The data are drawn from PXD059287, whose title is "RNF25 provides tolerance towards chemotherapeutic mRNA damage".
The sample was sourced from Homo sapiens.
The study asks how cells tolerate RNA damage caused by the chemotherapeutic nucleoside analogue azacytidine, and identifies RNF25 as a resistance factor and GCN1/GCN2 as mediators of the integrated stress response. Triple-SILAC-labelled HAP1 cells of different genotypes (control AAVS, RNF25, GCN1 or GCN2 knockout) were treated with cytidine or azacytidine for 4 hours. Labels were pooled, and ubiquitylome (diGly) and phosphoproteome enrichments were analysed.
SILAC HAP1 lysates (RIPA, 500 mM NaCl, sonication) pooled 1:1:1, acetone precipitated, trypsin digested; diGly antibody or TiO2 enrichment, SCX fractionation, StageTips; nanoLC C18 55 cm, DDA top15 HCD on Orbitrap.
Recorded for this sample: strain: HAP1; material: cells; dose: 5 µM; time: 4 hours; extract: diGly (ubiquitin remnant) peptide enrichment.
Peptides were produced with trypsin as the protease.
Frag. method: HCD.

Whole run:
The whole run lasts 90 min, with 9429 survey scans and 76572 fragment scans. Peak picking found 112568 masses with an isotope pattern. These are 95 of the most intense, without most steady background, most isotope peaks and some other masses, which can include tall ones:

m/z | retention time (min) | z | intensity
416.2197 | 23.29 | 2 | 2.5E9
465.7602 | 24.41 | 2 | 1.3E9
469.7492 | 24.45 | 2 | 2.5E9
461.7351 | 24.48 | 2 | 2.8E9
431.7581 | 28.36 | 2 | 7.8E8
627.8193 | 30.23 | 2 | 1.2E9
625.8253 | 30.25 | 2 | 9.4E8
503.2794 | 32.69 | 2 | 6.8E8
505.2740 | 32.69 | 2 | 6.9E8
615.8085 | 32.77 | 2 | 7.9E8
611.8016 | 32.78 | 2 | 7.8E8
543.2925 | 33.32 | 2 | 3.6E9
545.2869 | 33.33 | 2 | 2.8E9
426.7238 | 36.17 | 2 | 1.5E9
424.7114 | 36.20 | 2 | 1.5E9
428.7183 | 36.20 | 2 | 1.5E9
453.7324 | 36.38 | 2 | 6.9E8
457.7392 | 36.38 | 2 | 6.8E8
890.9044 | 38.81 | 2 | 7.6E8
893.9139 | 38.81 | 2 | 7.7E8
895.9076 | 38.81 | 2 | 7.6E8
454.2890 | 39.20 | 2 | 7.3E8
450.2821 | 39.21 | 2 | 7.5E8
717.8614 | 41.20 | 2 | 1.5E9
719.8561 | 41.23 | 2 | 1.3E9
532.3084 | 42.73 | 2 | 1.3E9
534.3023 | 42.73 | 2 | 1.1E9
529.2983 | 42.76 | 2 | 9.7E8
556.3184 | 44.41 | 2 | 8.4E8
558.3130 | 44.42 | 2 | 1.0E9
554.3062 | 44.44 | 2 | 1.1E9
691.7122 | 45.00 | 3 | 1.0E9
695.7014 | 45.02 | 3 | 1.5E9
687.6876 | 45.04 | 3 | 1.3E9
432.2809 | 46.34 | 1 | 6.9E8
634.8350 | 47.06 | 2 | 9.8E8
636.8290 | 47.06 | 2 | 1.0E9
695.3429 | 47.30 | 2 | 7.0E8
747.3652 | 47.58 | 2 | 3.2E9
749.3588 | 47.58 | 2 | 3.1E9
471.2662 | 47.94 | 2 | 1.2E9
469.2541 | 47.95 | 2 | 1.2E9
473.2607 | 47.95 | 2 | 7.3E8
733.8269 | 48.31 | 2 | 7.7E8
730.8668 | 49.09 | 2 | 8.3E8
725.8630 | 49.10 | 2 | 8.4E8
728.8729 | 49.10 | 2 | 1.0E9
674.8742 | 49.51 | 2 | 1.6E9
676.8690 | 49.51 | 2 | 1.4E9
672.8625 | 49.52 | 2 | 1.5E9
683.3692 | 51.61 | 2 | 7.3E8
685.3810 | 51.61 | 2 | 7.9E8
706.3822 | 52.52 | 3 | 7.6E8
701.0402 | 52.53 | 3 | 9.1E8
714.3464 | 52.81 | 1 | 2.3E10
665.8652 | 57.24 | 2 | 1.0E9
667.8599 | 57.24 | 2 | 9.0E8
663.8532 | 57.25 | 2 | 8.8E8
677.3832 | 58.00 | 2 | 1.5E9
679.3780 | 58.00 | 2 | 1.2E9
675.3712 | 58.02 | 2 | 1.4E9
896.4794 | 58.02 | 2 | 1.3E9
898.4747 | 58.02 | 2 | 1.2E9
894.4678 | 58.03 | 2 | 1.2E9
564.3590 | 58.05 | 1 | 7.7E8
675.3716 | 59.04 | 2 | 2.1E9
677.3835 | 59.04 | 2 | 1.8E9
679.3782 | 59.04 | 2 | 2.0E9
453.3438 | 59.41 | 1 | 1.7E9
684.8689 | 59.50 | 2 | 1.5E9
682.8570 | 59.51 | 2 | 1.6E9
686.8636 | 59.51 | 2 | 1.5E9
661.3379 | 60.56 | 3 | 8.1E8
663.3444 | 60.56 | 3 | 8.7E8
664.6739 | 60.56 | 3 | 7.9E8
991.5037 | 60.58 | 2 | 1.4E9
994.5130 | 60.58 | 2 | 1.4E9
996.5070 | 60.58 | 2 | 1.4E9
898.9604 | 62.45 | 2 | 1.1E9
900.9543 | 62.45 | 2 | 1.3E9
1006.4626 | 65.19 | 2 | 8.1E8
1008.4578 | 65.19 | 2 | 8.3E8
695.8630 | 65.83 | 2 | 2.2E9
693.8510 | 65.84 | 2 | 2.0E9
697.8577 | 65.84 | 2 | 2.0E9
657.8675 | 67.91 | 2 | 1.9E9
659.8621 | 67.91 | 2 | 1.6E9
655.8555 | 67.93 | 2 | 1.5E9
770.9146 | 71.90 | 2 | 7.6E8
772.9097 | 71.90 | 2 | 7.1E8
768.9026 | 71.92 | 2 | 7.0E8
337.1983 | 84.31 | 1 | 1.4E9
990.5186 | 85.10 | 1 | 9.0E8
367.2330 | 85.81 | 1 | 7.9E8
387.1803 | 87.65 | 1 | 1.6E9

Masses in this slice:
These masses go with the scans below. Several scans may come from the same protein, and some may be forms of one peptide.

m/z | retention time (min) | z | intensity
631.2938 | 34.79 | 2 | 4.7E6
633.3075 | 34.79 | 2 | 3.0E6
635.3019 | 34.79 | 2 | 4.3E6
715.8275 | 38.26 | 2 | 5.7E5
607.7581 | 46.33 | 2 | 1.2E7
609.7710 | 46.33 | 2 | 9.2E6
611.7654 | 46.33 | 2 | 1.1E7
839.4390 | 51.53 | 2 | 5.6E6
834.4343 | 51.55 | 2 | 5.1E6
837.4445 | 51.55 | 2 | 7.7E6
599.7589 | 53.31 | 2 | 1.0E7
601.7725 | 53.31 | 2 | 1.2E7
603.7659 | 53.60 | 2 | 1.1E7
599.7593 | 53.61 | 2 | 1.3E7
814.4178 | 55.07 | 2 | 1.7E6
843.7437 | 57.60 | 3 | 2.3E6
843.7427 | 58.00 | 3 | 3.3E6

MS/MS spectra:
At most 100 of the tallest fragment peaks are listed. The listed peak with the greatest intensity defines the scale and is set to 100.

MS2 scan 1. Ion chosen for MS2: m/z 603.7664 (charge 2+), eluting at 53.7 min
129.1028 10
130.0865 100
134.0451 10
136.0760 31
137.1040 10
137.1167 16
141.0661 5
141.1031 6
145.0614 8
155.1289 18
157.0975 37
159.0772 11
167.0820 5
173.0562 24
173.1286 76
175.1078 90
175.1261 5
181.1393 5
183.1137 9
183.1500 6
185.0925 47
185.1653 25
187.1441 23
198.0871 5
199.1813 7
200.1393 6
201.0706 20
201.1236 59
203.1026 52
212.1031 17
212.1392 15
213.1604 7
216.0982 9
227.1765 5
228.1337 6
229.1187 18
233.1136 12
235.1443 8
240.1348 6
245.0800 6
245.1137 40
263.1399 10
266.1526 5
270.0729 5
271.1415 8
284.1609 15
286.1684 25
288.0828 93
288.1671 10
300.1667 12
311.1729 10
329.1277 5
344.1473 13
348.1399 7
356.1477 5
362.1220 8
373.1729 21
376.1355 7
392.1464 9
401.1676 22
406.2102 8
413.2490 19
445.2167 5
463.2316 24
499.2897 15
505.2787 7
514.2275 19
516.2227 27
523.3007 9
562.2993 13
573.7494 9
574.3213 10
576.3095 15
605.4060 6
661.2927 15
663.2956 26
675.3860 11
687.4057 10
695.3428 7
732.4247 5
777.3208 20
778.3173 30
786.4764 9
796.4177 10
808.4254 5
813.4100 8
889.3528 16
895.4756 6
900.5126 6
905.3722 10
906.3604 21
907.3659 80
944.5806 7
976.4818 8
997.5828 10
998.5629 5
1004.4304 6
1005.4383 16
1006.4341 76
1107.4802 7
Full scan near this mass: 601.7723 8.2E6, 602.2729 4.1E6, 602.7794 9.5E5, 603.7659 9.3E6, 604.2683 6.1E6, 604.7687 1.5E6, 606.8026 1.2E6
Peptide: TTVEDFC[+125.0477]MK[+8.0142]
Chance of being right: 0.85
Alternatives: nothing close
Fragment ions:
y1-H2O	137.1167
y1	155.1289
a2	175.1078
b2-H2O	185.0925
b2	203.1026
b3-H2O	284.1609
y2	286.1684
y3	514.2275
y4	661.2927
y6	905.3722
y7	1004.4304

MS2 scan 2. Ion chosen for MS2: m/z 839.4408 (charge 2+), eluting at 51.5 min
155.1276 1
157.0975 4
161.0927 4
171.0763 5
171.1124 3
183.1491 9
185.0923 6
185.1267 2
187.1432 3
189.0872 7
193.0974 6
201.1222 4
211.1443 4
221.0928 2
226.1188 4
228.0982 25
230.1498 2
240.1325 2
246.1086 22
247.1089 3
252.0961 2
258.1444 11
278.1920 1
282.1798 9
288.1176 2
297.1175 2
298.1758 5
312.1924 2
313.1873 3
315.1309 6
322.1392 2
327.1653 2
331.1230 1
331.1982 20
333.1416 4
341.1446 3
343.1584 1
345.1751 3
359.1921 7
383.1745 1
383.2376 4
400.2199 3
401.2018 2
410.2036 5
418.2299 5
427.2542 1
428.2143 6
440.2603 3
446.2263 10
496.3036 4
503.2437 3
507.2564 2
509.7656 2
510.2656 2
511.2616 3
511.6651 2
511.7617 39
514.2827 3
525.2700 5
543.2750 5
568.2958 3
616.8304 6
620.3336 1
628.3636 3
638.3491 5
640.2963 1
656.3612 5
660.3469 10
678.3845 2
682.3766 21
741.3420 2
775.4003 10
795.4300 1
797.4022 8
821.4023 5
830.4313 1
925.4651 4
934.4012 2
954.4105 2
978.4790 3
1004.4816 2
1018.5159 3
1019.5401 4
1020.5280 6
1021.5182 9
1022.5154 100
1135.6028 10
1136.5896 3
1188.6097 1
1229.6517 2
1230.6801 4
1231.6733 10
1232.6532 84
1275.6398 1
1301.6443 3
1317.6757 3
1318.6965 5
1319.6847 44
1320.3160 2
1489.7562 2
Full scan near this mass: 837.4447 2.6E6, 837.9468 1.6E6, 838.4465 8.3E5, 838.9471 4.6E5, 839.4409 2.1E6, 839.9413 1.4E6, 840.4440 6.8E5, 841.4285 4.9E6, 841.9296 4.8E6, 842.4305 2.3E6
Peptide: TSGISPLPQDGELTPR[Label:13C(6)15N(4)]
Chance of being right: 0.99
Alternatives: nothing close
Fragment ions:
internal SP-CO	157.0975
a2	161.0927
b2-H2O	171.0763
internal GI	171.1124
internal PL-CO	183.1491
internal SP	185.0923
y1	185.1267
b2	189.0872
internal IS	201.1222
internal PL	211.1443
internal PQ	226.1188
b3-H2O	228.0982
internal SGI-H2O	240.1325
b3	246.1086
internal SGI	258.1444
y2	282.1798
internal ISP	298.1758
internal LTP	312.1924
a4	331.1982
internal PQD	341.1446
internal SGIS	345.1751
b4	359.1921
internal GELT	401.2018
a5	418.2299
b5-H2O	428.2143
b5	446.2263
y9-NH3 2+	503.2437
y9 2+	511.7617
b6-H2O	525.2700
b6	543.2750
y11 2+	616.8304
a7	628.3636
b7-H2O	638.3491
internal PQDGEL	640.2963
b7	656.3612
y12 2+	660.3469
y6	682.3766
y7	797.4022
precursor-H2O 2+	830.4313
y8	925.4651
b10-H2O	978.4790
y9	1022.5154
y10	1135.6028
y11	1232.6532
y12	1319.6847

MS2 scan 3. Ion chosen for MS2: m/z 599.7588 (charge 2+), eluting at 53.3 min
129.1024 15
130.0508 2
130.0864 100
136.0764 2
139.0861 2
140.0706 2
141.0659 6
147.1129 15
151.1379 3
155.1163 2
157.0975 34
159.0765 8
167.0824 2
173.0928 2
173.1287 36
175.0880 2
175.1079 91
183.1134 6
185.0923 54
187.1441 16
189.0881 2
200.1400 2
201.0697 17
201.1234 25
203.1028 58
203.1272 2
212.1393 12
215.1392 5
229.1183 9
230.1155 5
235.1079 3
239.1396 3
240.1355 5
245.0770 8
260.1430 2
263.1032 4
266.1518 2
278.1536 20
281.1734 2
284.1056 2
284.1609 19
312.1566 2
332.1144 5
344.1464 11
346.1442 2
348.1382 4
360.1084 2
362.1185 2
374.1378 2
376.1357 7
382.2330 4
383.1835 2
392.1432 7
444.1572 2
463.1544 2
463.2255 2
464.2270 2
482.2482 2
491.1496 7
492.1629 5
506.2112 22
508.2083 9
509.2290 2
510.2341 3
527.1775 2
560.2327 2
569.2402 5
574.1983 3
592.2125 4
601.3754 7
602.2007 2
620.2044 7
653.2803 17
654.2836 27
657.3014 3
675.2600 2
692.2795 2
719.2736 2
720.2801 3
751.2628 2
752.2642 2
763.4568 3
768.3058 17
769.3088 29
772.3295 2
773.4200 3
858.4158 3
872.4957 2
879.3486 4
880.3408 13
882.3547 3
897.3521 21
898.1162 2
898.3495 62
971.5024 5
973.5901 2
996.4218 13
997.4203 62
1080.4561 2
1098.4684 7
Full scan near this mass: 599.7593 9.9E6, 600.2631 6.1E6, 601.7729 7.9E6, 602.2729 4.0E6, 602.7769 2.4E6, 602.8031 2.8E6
Against scan 1, the neutral mass is about 8.02 Da lighter. Recurring here: that scan's b2. Moved by the same mass: that scan's y1 to 147.1129, y2 to 278.1536, y3 to 506.2112, y4 to 653.2803, y6 to 897.3521.
Peptide: TTVEDFC[+125.0477]MK
Chance of being right: 0.90
Alternatives: nothing close
Fragment ions:
y1-H2O	129.1024
y1-NH3	130.0864
y1	147.1129
internal TV-CO	173.1287
a2	175.1079
internal TV-H2O	183.1134
b2-H2O	185.0923
internal TV	201.1234
b2	203.1028
internal VE	229.1183
internal DF-CO	235.1079
internal ED	245.0770
y2-H2O	260.1430
internal DF	263.1032
y2	278.1536
b3-H2O	284.1609
internal VED	344.1464
internal FC[+125.0477]-CO	348.1382
internal EDF-H2O	374.1378
internal FC[+125.0477]	376.1357
internal EDF	392.1432
y3	506.2112
internal EDFC[+125.0477]	620.2044
y4	653.2803
y5	768.3058
y6	897.3521
y7	996.4218

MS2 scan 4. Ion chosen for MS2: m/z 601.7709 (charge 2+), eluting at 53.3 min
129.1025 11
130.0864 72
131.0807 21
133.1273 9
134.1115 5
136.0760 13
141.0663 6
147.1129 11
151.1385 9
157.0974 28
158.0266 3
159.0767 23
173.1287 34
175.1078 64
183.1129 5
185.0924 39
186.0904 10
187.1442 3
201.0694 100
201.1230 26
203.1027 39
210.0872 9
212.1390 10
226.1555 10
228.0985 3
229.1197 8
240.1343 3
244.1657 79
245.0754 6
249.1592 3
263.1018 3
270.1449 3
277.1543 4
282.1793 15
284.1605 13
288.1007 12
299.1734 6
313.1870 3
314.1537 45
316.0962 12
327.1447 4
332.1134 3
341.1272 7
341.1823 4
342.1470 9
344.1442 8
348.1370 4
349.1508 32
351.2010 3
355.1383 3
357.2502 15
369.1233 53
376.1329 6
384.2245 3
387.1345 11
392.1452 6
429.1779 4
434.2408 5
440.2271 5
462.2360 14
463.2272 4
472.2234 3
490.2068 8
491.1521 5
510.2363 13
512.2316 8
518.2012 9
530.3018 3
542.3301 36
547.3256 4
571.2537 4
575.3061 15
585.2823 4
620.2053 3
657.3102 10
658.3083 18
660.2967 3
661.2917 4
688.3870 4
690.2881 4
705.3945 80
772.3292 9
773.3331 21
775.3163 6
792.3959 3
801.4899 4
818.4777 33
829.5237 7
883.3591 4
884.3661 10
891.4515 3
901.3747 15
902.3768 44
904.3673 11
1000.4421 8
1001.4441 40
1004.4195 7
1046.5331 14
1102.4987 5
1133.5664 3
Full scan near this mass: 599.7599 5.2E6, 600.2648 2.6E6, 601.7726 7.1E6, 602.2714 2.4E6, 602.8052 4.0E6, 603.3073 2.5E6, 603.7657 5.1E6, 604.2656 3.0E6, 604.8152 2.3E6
Against scan 3, the neutral mass is about 4.02 Da heavier. Recurring here: that scan's b2. Shifted by that mass: that scan's y1 to 151.1385, y2 to 282.1793, y3 to 510.2363, y4 to 657.3102, y5 to 772.3292.
Peptide: TTVEDFC[+125.0477]MK[+4.0251]
Chance of being right: 0.90
Alternatives: nothing close
Fragment ions:
y1-H2O	133.1273
y1-NH3	134.1115
y1	151.1385
a2	175.1078
b2-H2O	185.0924
b2	203.1027
y2	282.1793
b3-H2O	284.1605
y3	510.2363
y4	657.3102
y5	772.3292
y6-H2O	883.3591
y6	901.3747
y7	1000.4421

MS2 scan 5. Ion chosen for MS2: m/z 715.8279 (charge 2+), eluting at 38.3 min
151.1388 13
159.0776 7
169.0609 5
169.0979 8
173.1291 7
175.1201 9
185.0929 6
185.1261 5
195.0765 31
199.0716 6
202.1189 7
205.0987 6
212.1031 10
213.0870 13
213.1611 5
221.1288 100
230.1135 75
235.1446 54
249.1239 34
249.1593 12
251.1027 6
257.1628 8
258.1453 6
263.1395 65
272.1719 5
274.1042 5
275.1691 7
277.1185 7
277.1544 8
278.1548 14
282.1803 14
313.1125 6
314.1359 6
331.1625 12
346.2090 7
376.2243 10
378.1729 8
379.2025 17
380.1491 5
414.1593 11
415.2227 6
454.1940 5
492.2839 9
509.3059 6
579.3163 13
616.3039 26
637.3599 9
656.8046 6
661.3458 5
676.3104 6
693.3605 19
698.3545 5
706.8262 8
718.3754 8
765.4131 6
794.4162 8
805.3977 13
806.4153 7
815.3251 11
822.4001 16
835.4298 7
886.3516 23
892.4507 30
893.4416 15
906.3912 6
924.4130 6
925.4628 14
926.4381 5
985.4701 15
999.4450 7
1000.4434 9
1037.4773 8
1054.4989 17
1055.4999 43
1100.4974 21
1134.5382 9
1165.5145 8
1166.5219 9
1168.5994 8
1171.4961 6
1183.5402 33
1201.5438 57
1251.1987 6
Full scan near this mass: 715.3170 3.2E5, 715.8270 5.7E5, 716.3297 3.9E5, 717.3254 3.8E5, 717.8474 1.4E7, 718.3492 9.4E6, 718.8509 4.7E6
Peptide: TQTDYENSLTMK
Chance of being right: 0.99
Alternatives: nothing close
Fragment ions:
a2	202.1189
b2-H2O	212.1031
b2-NH3	213.0870
b2	230.1135
y2	278.1548
b3-NH3	314.1359
b3	331.1625
y3	379.2025
internal TDY	380.1491
y4	492.2839
y5	579.3163
y6	693.3605
precursor-H2O 2+	706.8262
y7	822.4001
y8	985.4701
y9	1100.4974
y10-H2O	1183.5402
y10	1201.5438

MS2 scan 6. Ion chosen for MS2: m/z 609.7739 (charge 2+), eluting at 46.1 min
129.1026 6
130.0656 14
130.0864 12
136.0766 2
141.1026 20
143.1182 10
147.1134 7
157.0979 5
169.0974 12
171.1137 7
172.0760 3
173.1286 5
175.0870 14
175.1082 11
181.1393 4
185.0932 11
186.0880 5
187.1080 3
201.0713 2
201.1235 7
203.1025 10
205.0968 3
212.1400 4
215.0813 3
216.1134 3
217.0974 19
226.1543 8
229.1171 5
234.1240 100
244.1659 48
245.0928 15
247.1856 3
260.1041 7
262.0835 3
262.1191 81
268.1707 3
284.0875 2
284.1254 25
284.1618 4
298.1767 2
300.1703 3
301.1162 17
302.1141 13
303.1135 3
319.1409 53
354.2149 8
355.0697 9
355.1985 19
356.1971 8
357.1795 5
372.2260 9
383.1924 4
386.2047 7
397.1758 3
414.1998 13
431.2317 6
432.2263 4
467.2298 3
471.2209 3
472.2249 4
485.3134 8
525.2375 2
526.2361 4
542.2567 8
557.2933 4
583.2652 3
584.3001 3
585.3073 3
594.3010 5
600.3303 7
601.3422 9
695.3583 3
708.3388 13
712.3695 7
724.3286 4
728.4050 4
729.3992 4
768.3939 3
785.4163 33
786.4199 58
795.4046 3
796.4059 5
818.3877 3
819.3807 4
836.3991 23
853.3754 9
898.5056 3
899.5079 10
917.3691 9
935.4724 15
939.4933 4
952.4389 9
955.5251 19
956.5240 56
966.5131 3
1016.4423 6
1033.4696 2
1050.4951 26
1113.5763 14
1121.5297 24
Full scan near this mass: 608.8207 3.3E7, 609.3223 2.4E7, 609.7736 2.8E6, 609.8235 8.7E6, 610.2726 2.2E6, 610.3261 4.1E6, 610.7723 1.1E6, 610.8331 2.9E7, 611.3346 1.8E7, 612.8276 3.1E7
Peptide: none found

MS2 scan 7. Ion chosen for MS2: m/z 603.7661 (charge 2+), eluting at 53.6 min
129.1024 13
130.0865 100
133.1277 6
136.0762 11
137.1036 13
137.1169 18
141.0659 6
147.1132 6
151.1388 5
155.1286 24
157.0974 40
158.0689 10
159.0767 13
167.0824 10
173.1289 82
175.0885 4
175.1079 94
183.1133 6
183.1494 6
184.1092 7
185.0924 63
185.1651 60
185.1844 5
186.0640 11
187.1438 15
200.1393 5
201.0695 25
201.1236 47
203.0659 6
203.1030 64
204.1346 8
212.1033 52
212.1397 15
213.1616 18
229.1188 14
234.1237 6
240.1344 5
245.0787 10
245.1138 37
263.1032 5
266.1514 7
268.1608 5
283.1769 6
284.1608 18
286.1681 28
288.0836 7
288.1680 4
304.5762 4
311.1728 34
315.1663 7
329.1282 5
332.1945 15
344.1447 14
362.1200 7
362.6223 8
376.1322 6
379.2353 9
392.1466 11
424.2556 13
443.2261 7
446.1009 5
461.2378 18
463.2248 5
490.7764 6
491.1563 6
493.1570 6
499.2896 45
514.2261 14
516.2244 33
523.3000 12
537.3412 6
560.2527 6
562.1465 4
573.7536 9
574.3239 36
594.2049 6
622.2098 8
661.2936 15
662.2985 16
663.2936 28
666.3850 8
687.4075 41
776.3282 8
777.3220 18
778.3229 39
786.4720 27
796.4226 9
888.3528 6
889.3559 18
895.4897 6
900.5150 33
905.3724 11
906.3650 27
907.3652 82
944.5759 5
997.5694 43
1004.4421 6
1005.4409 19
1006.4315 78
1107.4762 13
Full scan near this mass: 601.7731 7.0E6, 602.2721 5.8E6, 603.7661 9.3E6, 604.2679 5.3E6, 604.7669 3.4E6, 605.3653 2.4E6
The same precursor as scan 1 and at about the same time. Recurring here: scan 1's b2, y1, y2, y3, y4, y6 and y7.
Peptide: TTVEDFC[+125.0477]MK[+8.0142]
Chance of being right: 0.90
Alternatives: nothing close
Fragment ions:
y1-H2O	137.1169
y1	155.1286
a2	175.1079
b2-H2O	185.0924
b2	203.1030
y2-H2O	268.1608
b3-H2O	284.1608
y2	286.1681
y3	514.2261
y4	661.2936
y5	776.3282
y6-NH3	888.3528
y6	905.3724
y7	1004.4421

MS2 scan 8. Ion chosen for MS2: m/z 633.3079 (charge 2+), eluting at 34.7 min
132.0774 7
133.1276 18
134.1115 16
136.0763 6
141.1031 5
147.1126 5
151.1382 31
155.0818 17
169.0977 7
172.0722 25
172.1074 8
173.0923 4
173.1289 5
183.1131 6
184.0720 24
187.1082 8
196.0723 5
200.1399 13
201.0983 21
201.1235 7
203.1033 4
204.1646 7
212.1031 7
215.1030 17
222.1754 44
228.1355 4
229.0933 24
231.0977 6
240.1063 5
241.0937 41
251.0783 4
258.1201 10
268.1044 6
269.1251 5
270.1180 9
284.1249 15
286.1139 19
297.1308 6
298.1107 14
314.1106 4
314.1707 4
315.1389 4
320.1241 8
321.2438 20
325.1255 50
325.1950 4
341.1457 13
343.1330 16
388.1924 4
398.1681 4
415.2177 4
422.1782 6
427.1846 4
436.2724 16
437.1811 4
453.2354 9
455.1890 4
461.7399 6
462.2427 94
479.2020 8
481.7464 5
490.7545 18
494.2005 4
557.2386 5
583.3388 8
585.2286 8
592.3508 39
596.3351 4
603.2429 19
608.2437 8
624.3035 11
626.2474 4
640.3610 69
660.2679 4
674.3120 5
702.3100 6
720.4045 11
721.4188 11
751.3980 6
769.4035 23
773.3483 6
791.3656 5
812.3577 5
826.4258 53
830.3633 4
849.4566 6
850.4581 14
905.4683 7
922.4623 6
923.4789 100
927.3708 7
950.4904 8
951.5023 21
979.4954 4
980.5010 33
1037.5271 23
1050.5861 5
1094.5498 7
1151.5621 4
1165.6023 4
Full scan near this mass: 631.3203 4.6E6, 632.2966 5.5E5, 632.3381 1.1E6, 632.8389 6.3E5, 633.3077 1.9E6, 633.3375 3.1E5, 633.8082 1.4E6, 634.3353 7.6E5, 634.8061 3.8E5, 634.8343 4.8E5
Peptide: GGGGGGPGEGFDVAK[Label:2H(4)]
Chance of being right: 0.99
Alternatives: nothing close
Fragment ions:
y1-H2O	133.1276
y1-NH3	134.1115
y1	151.1382
internal GP	155.0818
b3	172.0722
internal DV-CO	187.1082
a4	201.0983
y2-H2O	204.1646
internal GGP	212.1031
internal DV	215.1030
y2	222.1754
b4	229.0933
a5	258.1201
b5-H2O	268.1044
internal GGGP	269.1251
internal PGE	284.1249
b5	286.1139
a6	315.1389
internal GFD	320.1241
y3	321.2438
b6-H2O	325.1255
internal GPGE	341.1457
b6	343.1330
b7-H2O	422.1782
y4	436.2724
y9-H2O 2+	453.2354
y9 2+	462.2427
b8-H2O	479.2020
y10-H2O 2+	481.7464
y10 2+	490.7545
y5	583.3388
internal PGEGFD	603.2429
b9-H2O	608.2437
precursor-H2O 2+	624.3035
b9	626.2474
y6	640.3610
y7-H2O	751.3980
y7	769.4035
y8	826.4258
y9-H2O	905.4683
y9	923.4789
y10	980.5010
y11	1037.5271
y12	1094.5498
y13	1151.5621

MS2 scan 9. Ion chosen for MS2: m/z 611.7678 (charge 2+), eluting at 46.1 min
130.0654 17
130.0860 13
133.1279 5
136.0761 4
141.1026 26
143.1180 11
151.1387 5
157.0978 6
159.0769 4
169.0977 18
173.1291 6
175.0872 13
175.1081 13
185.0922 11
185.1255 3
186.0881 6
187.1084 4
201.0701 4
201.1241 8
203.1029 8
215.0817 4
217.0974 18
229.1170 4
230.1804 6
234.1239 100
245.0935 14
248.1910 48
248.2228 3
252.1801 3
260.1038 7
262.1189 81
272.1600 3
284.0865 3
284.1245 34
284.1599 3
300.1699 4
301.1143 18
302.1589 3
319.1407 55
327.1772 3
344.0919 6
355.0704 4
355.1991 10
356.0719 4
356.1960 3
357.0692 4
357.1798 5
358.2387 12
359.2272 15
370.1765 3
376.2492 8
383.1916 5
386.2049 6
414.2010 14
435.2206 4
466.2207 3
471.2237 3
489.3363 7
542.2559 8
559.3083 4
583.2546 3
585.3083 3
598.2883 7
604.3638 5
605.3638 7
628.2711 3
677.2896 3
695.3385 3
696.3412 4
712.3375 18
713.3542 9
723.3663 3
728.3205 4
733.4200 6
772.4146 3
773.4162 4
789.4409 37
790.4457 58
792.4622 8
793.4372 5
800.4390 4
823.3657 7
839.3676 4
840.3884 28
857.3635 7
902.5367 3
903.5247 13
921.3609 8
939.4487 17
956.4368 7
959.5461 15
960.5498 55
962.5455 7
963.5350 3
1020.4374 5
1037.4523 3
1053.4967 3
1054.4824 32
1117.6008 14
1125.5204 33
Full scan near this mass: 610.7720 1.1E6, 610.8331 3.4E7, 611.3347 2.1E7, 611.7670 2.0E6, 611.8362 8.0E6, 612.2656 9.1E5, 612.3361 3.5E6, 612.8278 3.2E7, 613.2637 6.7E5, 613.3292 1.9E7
Peptide: not identified

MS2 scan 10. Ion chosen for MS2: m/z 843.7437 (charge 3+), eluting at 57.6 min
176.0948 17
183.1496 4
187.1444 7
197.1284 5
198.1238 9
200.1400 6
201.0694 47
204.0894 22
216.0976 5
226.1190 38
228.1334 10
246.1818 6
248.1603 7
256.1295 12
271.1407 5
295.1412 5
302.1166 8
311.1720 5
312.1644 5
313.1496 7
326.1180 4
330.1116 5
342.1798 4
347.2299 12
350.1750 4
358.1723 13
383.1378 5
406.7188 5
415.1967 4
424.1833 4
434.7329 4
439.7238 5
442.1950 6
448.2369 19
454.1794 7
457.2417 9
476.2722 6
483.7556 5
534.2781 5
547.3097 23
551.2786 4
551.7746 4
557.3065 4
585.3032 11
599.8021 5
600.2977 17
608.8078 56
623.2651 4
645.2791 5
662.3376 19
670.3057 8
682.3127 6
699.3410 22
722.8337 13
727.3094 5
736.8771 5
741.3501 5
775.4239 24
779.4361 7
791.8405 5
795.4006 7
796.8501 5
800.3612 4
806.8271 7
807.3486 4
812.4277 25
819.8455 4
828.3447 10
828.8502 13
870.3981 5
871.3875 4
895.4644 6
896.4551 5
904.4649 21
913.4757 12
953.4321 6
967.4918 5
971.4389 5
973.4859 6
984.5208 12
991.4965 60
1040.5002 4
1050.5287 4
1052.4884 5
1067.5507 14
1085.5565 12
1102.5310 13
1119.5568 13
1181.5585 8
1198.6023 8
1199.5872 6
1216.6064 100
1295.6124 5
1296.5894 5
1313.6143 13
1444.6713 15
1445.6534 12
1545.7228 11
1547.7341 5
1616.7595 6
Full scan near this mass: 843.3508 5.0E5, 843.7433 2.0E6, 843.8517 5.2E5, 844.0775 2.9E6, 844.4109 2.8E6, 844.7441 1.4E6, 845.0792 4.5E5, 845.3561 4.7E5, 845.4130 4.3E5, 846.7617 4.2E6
Peptide: DK[+114.0429]GGINLTATC[+125.0477]PQSELDAETVK
Chance of being right: 0.90
Alternatives: nothing close
Fragment ions:
internal PQ-CO	198.1238
internal IN-CO	200.1400
internal QS	216.0976
internal PQ	226.1190
internal IN	228.1334
y2	246.1818
internal PQS-H2O	295.1412
internal TC[+125.0477]-CO	302.1166
internal PQS	313.1496
internal C[+125.0477]P	326.1180
internal TC[+125.0477]	330.1116
internal GGIN	342.1798
y3	347.2299
b6 2+	350.1750
b2	358.1723
b7 2+	406.7188
b3	415.1967
internal PQSE	442.1950
b8-H2O 2+	448.2369
internal C[+125.0477]PQ	454.1794
b8 2+	457.2417
y4	476.2722
b9-H2O 2+	483.7556
b10-H2O 2+	534.2781
y5	547.3097
y10-H2O 2+	551.2786
y10-NH3 2+	551.7746
a5	557.3065
b5	585.3032
y11-H2O 2+	599.8021
y11-NH3 2+	600.2977
y11 2+	608.8078
y6	662.3376
internal PQSELD	670.3057
b6-NH3	682.3127
b6	699.3410
y12 2+	722.8337
y7	775.4239
b7-NH3	795.4006
y14-NH3 2+	800.3612
b7	812.4277
b8-H2O	895.4644
b8-NH3	896.4551
y8	904.4649
b8	913.4757
b9-NH3	967.4918
y9-H2O	973.4859
b9	984.5208
y9	991.4965
b10-H2O	1067.5507
b10	1085.5565
y10-NH3	1102.5310
y10	1119.5568
y11-H2O	1198.6023
y11-NH3	1199.5872
y11	1216.6064
b11-H2O	1295.6124
b11-NH3	1296.5894
b11	1313.6143
y12	1444.6713
y13	1545.7228
y14	1616.7595

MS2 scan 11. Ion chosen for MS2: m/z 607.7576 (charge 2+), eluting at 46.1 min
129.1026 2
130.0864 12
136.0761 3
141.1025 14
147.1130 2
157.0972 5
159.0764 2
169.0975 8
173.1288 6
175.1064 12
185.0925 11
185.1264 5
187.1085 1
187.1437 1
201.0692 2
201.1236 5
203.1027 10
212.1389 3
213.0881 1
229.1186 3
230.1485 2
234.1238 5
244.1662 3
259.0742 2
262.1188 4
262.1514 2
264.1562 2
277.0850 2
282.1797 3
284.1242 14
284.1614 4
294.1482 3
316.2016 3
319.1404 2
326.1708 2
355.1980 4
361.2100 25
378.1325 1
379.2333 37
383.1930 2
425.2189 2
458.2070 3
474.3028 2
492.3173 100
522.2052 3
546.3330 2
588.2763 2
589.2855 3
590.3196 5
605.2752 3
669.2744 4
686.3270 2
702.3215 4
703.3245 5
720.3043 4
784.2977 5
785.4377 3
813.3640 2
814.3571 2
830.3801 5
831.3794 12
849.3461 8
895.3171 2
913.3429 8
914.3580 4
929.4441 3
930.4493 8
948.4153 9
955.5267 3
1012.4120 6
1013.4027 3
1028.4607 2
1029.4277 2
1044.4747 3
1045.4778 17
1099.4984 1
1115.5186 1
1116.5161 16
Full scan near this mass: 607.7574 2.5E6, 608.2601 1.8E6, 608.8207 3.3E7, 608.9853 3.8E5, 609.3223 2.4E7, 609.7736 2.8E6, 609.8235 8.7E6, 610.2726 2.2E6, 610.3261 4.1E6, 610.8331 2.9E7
Against scan 3, this peptide measures about 16.00 Da heavier. Shared peaks include that scan's b2 and y1. Moved by the same mass: that scan's y2 to 294.1482, y3 to 522.2052, y4 to 669.2744, y5 to 784.2977, y6 to 913.3429.
Peptide: TTVEDFC[+125.0477]M[+15.9949]K
Chance of being right: 0.90
Alternatives: nothing close
Fragment ions:
y1-H2O	129.1026
y1-NH3	130.0864
y1	147.1130
a2	175.1064
b2-H2O	185.0925
b2	203.1027
y2-CH4SO	230.1485
b3-H2O	284.1614
y2	294.1482
y3-CH4SO	458.2070
y3	522.2052
y4-CH4SO	605.2752
y4	669.2744
y5-CH4SO	720.3043
y5	784.2977
y6-CH4SO	849.3461
y6	913.3429
y7-CH4SO	948.4153
y7	1012.4120

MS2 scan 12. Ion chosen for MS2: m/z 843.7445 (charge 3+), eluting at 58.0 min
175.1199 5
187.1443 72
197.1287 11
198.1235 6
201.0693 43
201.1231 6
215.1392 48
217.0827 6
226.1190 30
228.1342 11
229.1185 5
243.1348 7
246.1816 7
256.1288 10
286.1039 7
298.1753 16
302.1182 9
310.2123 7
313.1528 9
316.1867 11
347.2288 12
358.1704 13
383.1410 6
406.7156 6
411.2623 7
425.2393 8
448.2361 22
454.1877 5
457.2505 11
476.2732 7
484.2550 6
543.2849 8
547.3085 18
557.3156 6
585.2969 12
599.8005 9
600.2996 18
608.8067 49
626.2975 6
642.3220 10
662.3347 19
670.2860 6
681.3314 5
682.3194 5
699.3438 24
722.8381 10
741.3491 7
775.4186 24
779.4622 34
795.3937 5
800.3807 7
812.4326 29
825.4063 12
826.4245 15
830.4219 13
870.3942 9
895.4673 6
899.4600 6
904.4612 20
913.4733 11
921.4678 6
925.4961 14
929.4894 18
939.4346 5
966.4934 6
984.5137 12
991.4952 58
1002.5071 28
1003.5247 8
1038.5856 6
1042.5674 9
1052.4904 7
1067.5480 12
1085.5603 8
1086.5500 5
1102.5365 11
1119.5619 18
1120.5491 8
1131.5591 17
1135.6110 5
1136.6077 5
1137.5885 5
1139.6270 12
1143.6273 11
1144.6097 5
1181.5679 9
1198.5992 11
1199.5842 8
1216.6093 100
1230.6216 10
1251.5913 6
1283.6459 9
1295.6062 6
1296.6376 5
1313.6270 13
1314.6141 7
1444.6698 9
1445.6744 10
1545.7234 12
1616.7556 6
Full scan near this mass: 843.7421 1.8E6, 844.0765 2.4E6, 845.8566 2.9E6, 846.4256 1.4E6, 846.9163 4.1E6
Same precursor as scan 10 and at about the same time. Shared peaks include that scan's y9, y10, y11, y11 2+, y12, y12 2+, y13 and y14.
Peptide: DK[+114.0429]GGINLTATC[+125.0477]PQSELDAETVK
Chance of being right: 0.90
Alternatives: nothing close
Fragment ions:
internal LT-CO	187.1443
internal LT-H2O	197.1287
internal PQ-CO	198.1235
internal TV	201.1231
internal LT	215.1392
internal SE	217.0827
internal PQ	226.1190
internal IN	228.1342
internal LD	229.1185
internal EL	243.1348
y2	246.1816
internal PQS	313.1528
y3	347.2288
b2	358.1704
b7 2+	406.7156
b8-H2O 2+	448.2361
y4	476.2732
b9-NH3 2+	484.2550
b10 2+	543.2849
y5	547.3085
b5	585.2969
y11-H2O 2+	599.8005
y11-NH3 2+	600.2996
y11 2+	608.8067
y6	662.3347
b6-H2O	681.3314
b6-NH3	682.3194
b6	699.3438
y12 2+	722.8381
y7	775.4186
b7-NH3	795.3937
b7	812.4326
b8-H2O	895.4673
y8	904.4612
b8	913.4733
b9-H2O	966.4934
b9	984.5137
y9	991.4952
b10-H2O	1067.5480
b10	1085.5603
y10-NH3	1102.5365
y10	1119.5619
y11-H2O	1198.5992
y11-NH3	1199.5842
y11	1216.6093
b11-H2O	1295.6062
b11	1313.6270
y12	1444.6698
y12 13C	1445.6744
y13	1545.7234
y14	1616.7556

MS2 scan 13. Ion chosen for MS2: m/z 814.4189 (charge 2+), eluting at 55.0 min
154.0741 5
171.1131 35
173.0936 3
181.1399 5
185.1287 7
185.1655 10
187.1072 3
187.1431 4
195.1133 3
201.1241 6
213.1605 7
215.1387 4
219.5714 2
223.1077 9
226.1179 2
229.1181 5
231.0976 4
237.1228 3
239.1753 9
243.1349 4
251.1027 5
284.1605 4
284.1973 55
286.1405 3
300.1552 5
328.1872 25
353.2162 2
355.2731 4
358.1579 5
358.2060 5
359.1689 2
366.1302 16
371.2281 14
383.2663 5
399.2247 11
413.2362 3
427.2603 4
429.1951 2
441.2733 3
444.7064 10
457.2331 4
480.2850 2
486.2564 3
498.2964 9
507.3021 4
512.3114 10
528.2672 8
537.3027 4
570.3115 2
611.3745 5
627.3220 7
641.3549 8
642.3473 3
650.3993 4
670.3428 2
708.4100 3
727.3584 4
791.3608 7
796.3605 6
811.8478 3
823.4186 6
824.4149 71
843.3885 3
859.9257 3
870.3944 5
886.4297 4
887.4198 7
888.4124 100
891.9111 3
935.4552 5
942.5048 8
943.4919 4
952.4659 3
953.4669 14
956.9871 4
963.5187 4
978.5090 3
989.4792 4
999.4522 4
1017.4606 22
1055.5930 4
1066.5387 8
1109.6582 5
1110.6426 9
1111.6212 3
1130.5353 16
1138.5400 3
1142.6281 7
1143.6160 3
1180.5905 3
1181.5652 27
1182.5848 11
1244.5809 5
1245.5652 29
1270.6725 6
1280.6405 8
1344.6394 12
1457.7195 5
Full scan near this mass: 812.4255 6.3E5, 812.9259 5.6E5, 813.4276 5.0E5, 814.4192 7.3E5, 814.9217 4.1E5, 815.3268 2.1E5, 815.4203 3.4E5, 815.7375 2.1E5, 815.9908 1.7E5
Peptide: unassigned

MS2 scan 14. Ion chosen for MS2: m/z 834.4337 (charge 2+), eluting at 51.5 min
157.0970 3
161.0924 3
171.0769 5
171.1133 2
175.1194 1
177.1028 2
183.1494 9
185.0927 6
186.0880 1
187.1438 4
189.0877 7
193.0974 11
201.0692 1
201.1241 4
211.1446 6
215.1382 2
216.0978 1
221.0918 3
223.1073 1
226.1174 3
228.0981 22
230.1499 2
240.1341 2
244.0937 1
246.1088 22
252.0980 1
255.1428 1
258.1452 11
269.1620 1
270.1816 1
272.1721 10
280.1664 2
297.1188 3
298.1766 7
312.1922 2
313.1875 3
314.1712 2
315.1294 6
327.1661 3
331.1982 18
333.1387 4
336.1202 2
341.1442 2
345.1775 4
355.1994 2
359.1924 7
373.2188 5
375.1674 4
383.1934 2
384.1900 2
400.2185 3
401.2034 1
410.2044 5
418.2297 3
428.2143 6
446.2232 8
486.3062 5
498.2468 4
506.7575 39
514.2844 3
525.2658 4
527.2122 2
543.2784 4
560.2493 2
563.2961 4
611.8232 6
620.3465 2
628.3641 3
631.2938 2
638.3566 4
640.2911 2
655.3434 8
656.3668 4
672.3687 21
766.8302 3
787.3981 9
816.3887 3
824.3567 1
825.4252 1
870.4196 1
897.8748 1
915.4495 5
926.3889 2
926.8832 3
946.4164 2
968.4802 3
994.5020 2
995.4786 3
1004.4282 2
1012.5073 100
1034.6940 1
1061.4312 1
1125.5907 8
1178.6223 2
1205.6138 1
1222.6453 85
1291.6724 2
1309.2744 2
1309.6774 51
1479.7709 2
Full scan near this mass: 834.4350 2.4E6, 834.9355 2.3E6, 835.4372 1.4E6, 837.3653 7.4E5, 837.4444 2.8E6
Relative to scan 2, this peptide measures about 10.01 Da lighter. Recurring here: scan 2's b2, b3, b4, b5, b6 and b7. Moved by the same mass: scan 2's y2 to 272.1721, y6 to 672.3687, y7 to 787.3981, y8 to 915.4495, y9 to 1012.5073.
Peptide: TSGISPLPQDGELTPR
Chance of being right: 0.99
Alternatives: nothing close
Fragment ions:
internal SP-CO	157.0970
a2	161.0924
b2-H2O	171.0769
internal GI	171.1133
y1	175.1194
internal PL-CO	183.1494
internal SP	185.0927
internal LT-CO	187.1438
b2	189.0877
internal IS	201.1241
internal PL	211.1446
internal LT	215.1382
internal QD-CO	216.0978
internal PQ	226.1174
b3-H2O	228.0981
internal SGI-H2O	240.1341
internal QD	244.0937
b3	246.1088
y2-NH3	255.1428
internal SGI	258.1452
y2	272.1721
internal ISP-H2O	280.1664
internal ISP	298.1766
internal LTP	312.1922
a4	331.1982
internal PQD	341.1442
internal SGIS	345.1775
internal GISP	355.1994
b4	359.1924
y3	373.2188
internal GELT	401.2034
a5	418.2297
b5-H2O	428.2143
b5	446.2232
y4	486.3062
y9-NH3 2+	498.2468
y9 2+	506.7575
b6-H2O	525.2658
internal PQDGE	527.2122
b6	543.2784
y10 2+	563.2961
y11 2+	611.8232
a7	628.3641
b7-H2O	638.3566
internal PQDGEL	640.2911
y12 2+	655.3434
b7	656.3668
y6	672.3687
y7	787.3981
precursor-H2O 2+	825.4252
y8	915.4495
y9-H2O	994.5020
y9-NH3	995.4786
y9	1012.5073
y10	1125.5907
y11-NH3	1205.6138
y11	1222.6453
y12-H2O	1291.6724
y12	1309.6774
y14	1479.7709

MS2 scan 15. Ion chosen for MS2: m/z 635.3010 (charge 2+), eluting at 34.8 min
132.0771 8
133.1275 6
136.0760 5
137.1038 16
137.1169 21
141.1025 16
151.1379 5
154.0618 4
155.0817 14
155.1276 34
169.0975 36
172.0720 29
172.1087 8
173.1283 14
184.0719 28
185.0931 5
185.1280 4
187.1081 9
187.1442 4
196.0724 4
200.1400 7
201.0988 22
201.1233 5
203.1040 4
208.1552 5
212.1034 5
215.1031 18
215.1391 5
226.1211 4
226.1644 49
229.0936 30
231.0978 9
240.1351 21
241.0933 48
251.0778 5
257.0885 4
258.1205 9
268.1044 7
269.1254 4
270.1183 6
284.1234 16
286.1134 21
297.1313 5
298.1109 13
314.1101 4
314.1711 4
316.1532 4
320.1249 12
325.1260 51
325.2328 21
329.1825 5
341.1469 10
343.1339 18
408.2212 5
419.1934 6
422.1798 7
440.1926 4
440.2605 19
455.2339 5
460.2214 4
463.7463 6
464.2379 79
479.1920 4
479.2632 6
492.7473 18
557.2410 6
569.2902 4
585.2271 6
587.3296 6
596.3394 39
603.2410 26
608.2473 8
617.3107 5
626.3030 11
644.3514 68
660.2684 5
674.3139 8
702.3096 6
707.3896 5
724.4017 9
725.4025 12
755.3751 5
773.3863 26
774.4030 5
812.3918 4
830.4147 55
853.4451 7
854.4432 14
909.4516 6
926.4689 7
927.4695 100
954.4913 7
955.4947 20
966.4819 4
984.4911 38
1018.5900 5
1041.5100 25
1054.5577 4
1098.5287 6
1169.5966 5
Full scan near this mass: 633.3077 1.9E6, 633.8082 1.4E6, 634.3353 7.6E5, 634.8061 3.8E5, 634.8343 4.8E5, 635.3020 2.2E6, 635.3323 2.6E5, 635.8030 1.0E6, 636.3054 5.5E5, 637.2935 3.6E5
Against scan 8, this peptide measures about 3.99 Da heavier. Shared peaks include that scan's b3, b4, b5 and b6. Moved by the same mass: that scan's y1 to 155.1276, y2 to 226.1644, y3 to 325.2328, y4 to 440.2605, y5 to 587.3296.
Peptide: GGGGGGPGEGFDVAK[Label:13C(6)15N(2)]
Chance of being right: 0.99
Alternatives: nothing close
Fragment ions:
y1-H2O	137.1169
b3-H2O	154.0618
internal GP	155.0817
y1	155.1276
b3	172.0720
internal DV-CO	187.1081
a4	201.0988
y2-H2O	208.1552
internal GGP	212.1034
internal DV	215.1031
y2	226.1644
b4	229.0936
a5	258.1205
b5-H2O	268.1044
internal GGGP	269.1254
internal PGE	284.1234
b5	286.1134
internal GFD	320.1249
b6-H2O	325.1260
y3	325.2328
internal GPGE	341.1469
b6	343.1339
internal GFDV	419.1934
b7-H2O	422.1798
b7	440.1926
y4	440.2605
y9-H2O 2+	455.2339
y9 2+	464.2379
y10 2+	492.7473
y5	587.3296
internal PGEGFD	603.2410
b9-H2O	608.2473
precursor-H2O 2+	626.3030
y6	644.3514
y7	773.3863
y8	830.4147
y9-H2O	909.4516
y9	927.4695
y10-H2O	966.4819
y10	984.4911
y11	1041.5100
y12	1098.5287

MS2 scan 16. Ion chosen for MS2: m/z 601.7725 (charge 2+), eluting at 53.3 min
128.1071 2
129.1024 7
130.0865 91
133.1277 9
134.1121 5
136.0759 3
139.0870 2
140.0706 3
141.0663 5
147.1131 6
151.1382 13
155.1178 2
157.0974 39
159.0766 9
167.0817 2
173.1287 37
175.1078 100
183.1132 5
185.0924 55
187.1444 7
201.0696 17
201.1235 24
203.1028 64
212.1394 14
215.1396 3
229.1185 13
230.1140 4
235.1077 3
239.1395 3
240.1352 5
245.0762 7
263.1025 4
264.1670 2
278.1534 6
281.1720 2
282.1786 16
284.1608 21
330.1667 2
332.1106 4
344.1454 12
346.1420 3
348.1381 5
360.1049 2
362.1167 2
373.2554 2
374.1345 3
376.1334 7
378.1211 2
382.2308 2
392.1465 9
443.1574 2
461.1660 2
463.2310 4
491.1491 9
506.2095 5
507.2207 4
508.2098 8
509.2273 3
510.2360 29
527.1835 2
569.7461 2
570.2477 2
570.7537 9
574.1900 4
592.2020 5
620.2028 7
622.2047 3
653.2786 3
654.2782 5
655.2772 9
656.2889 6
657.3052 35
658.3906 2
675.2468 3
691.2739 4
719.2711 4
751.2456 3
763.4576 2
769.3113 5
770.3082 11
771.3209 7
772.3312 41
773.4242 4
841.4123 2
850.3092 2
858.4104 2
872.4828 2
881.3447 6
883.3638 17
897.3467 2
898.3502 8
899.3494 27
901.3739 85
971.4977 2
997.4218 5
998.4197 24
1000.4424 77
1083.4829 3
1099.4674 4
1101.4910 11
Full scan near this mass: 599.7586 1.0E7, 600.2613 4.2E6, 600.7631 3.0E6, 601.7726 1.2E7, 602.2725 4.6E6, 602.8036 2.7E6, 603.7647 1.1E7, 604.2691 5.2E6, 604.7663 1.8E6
Same precursor as scan 4 and at about the same time. Recurring here: that scan's b2, y1, y2, y3, y4, y5, y6 and y7.
Peptide: TTVEDFC[+125.0477]MK[+4.0251]
Chance of being right: 0.90
Alternatives: nothing close
Fragment ions:
y1-H2O	133.1277
y1-NH3	134.1121
y1	151.1382
internal TV-CO	173.1287
a2	175.1078
internal TV-H2O	183.1132
b2-H2O	185.0924
internal TV	201.1235
b2	203.1028
internal VE	229.1185
internal DF-CO	235.1077
internal ED	245.0762
internal DF	263.1025
y2-H2O	264.1670
y2	282.1786
b3-H2O	284.1608
internal TVE	330.1667
internal C[+125.0477]M-CO	332.1106
internal VED	344.1454
internal FC[+125.0477]-CO	348.1381
internal C[+125.0477]M	360.1049
internal EDF-H2O	374.1345
internal FC[+125.0477]	376.1334
internal EDF	392.1465
y3	510.2360
internal EDFC[+125.0477]	620.2028
internal DFC[+125.0477]M	622.2047
y4	657.3052
y5	772.3312
y6-H2O	883.3638
y6	901.3739
y7	1000.4424
y8-H2O	1083.4829
y8	1101.4910

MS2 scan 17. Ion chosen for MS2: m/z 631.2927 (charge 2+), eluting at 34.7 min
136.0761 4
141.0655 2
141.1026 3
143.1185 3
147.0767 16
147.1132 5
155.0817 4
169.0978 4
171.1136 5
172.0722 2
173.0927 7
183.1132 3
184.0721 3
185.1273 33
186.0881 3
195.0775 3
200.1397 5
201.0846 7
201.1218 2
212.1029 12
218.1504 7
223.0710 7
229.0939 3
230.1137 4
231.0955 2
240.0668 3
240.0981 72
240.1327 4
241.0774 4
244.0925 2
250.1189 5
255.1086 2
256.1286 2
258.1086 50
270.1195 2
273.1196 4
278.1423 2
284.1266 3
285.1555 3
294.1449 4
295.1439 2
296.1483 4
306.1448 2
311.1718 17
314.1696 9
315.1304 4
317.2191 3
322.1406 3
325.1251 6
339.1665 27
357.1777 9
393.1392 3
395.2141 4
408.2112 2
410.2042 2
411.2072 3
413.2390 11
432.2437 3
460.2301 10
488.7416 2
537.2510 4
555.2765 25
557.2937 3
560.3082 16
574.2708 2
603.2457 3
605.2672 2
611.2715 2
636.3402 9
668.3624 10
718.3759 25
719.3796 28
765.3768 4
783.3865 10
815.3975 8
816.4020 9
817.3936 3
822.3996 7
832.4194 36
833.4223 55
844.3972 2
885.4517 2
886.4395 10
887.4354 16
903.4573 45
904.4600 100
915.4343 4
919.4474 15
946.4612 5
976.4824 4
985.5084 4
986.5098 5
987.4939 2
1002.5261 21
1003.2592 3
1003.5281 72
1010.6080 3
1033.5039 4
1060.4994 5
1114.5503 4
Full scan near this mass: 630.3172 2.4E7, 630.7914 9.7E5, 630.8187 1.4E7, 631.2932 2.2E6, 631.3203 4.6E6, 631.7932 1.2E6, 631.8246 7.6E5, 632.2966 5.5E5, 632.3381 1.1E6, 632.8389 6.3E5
Against scan 8, this peptide measures about 4.03 Da lighter. Recurring here: scan 8's b3 and b4. Shifted by that mass: scan 8's y1 to 147.1132, y2 to 218.1504, y3 to 317.2191, y4 to 432.2437, y6 to 636.3402.
Peptide: GGGGGGPGEGFDVAK
Chance of being right: 0.90
Alternatives: nothing close
Fragment ions:
y1	147.1132
b3	172.0722
y2-H2O	200.1397
y2-NH3	201.1218
y2	218.1504
b4	229.0939
y3	317.2191
b6-H2O	325.1251
y4	432.2437
y9 2+	460.2301
y10 2+	488.7416
y12-NH3 2+	537.2510
y13 2+	574.2708
y6	636.3402
y7	765.3768
y8	822.3996
y9	919.4474
y10	976.4824
y11	1033.5039

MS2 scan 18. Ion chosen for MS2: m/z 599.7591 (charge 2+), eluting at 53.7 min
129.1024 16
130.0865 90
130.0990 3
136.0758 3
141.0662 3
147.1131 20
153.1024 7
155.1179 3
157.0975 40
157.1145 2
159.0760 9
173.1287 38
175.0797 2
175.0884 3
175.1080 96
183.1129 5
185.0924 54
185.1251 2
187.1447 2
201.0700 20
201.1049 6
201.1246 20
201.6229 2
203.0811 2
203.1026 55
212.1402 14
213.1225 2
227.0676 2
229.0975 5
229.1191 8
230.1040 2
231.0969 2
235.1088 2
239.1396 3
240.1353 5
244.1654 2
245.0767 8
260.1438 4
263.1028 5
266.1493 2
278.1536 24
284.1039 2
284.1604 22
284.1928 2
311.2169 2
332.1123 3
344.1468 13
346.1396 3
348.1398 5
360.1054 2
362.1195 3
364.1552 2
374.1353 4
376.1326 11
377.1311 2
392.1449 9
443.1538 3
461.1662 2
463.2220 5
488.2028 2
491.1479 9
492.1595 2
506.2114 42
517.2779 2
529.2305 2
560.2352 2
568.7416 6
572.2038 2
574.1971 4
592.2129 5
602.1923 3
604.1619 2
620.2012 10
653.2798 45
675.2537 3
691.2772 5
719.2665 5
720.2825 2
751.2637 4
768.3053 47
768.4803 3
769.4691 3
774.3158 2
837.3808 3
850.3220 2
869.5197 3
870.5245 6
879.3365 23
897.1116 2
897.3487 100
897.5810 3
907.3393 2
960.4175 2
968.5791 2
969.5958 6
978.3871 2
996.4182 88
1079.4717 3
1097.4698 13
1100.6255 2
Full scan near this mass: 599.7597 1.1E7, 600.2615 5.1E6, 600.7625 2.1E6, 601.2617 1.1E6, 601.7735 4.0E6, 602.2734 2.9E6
The same precursor as scan 3 and at about the same time. The peaks in common include scan 3's b2, y1, y2, y3, y4, y5, y6 and y7.
Peptide: TTVEDFC[+125.0477]MK
Chance of being right: 0.90
Alternatives: nothing close
Fragment ions:
y1-H2O	129.1024
y1-NH3	130.0865
y1	147.1131
internal TV-CO	173.1287
a2	175.1080
internal TV-H2O	183.1129
b2-H2O	185.0924
internal TV	201.1246
b2	203.1026
internal ED-H2O	227.0676
internal VE	229.1191
internal DF-CO	235.1088
internal ED	245.0767
y2-H2O	260.1438
internal DF	263.1028
y2	278.1536
b3-H2O	284.1604
internal C[+125.0477]M-CO	332.1123
internal VED	344.1468
internal FC[+125.0477]-CO	348.1398
internal C[+125.0477]M	360.1054
internal EDF-H2O	374.1353
internal FC[+125.0477]	376.1326
internal EDF	392.1449
y3-H2O	488.2028
y3	506.2114
internal EDFC[+125.0477]	620.2012
y4	653.2798
y5	768.3053
y6-H2O	879.3365
y6	897.3487
y7	996.4182
y8	1097.4698

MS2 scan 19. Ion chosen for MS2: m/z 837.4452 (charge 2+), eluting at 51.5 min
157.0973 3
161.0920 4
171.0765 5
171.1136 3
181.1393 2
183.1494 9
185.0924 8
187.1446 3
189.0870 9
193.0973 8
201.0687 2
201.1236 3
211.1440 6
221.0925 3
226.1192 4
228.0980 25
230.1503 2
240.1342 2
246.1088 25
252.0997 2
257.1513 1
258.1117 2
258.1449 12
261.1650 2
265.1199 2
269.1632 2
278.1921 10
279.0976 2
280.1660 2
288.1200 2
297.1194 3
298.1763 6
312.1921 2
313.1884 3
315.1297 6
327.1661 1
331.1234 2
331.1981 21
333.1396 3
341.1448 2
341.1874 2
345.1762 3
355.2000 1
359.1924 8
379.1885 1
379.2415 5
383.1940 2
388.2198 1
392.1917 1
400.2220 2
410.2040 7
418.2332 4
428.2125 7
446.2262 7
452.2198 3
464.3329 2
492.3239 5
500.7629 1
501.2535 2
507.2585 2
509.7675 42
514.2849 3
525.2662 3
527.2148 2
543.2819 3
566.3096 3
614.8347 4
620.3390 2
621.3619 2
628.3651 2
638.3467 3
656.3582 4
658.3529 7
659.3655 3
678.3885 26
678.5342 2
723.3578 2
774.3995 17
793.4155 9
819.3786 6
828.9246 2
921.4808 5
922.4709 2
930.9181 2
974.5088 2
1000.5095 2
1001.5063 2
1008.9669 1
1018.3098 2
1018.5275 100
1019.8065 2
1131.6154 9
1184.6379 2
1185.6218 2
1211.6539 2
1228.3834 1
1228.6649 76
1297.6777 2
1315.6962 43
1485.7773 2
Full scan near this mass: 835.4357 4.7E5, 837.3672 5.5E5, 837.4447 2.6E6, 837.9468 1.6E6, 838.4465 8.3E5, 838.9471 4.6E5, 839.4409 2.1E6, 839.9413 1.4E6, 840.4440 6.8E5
Relative to scan 14, this peptide measures about 6.02 Da heavier. Shared peaks include that scan's b2, b3, b4, b5, b6 and b7. Shifted by that mass: that scan's y1 to 181.1393, y2 to 278.1921, y3 to 379.2415, y4 to 492.3239, y6 to 678.3885.
Peptide: TSGISPLPQDGELTPR[Label:13C(6)]
Chance of being right: 0.99
Alternatives: nothing close
Fragment ions:
internal SP-CO	157.0973
a2	161.0920
b2-H2O	171.0765
internal GI	171.1136
y1	181.1393
internal PL-CO	183.1494
internal SP	185.0924
b2	189.0870
internal IS	201.1236
internal PL	211.1440
internal PQ	226.1192
b3-H2O	228.0980
internal SGI-H2O	240.1342
b3	246.1088
internal SGI	258.1449
y2-NH3	261.1650
y2	278.1921
internal ISP-H2O	280.1660
internal ISP	298.1763
internal LTP	312.1921
a4	331.1981
internal PQD	341.1448
internal SGIS	345.1762
internal GISP	355.2000
b4	359.1924
y3	379.2415
a5	418.2332
b5-H2O	428.2125
b5	446.2262
y4	492.3239
y9-H2O 2+	500.7629
y9-NH3 2+	501.2535
y9 2+	509.7675
b6-H2O	525.2662
b6	543.2819
y10 2+	566.3096
y11 2+	614.8347
y5	621.3619
a7	628.3651
b7-H2O	638.3467
b7	656.3582
y12 2+	658.3529
y6	678.3885
y7	793.4155
precursor-NH3 2+	828.9246
y8	921.4808
y9-H2O	1000.5095
y9-NH3	1001.5063
y9	1018.5275
y10	1131.6154
y11	1228.6649
y12-H2O	1297.6777
y12	1315.6962

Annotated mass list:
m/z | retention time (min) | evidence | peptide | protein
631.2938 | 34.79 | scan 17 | GGGGGGPGEGFDVAK | DRG1
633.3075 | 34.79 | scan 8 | GGGGGGPGEGFDVAK[Label:2H(4)] | DRG1
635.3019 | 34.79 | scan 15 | GGGGGGPGEGFDVAK[Label:13C(6)15N(2)] | DRG1
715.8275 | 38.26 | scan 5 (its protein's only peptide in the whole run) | TQTDYENSLTMK | ANO6 (rests on one peptide)
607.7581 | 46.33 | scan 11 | TTVEDFC[+125.0477]M[+15.9949]K | DRG1
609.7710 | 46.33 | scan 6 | no label | -
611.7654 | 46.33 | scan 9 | no label | -
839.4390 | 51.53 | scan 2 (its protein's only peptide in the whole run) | TSGISPLPQDGELTPR[Label:13C(6)15N(4)] | RNF130 (rests on one peptide)
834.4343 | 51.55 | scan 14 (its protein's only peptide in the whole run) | TSGISPLPQDGELTPR | RNF130 (rests on one peptide)
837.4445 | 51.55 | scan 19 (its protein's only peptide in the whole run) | TSGISPLPQDGELTPR[Label:13C(6)] | RNF130 (rests on one peptide)
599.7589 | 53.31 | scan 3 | TTVEDFC[+125.0477]MK | DRG1
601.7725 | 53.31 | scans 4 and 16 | TTVEDFC[+125.0477]MK[+4.0251] | DRG1
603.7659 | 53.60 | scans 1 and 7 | TTVEDFC[+125.0477]MK[+8.0142] | DRG1
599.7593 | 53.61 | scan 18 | TTVEDFC[+125.0477]MK | DRG1
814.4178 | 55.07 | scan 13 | no label | -
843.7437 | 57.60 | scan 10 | DK[+114.0429]GGINLTATC[+125.0477]PQSELDAETVK | DRG1
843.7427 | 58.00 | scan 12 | DK[+114.0429]GGINLTATC[+125.0477]PQSELDAETVK | DRG1

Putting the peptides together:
- Scans 1, 3, 4, 7, 8, 10, 11, 12, 15, 16, 17 and 18: 3 peptides of Developmentally-regulated GTP-binding protein 1 (DRG1, Q9Y295). These scans cover residues 47-61, 185-206 and 316-324 of its 367 residues.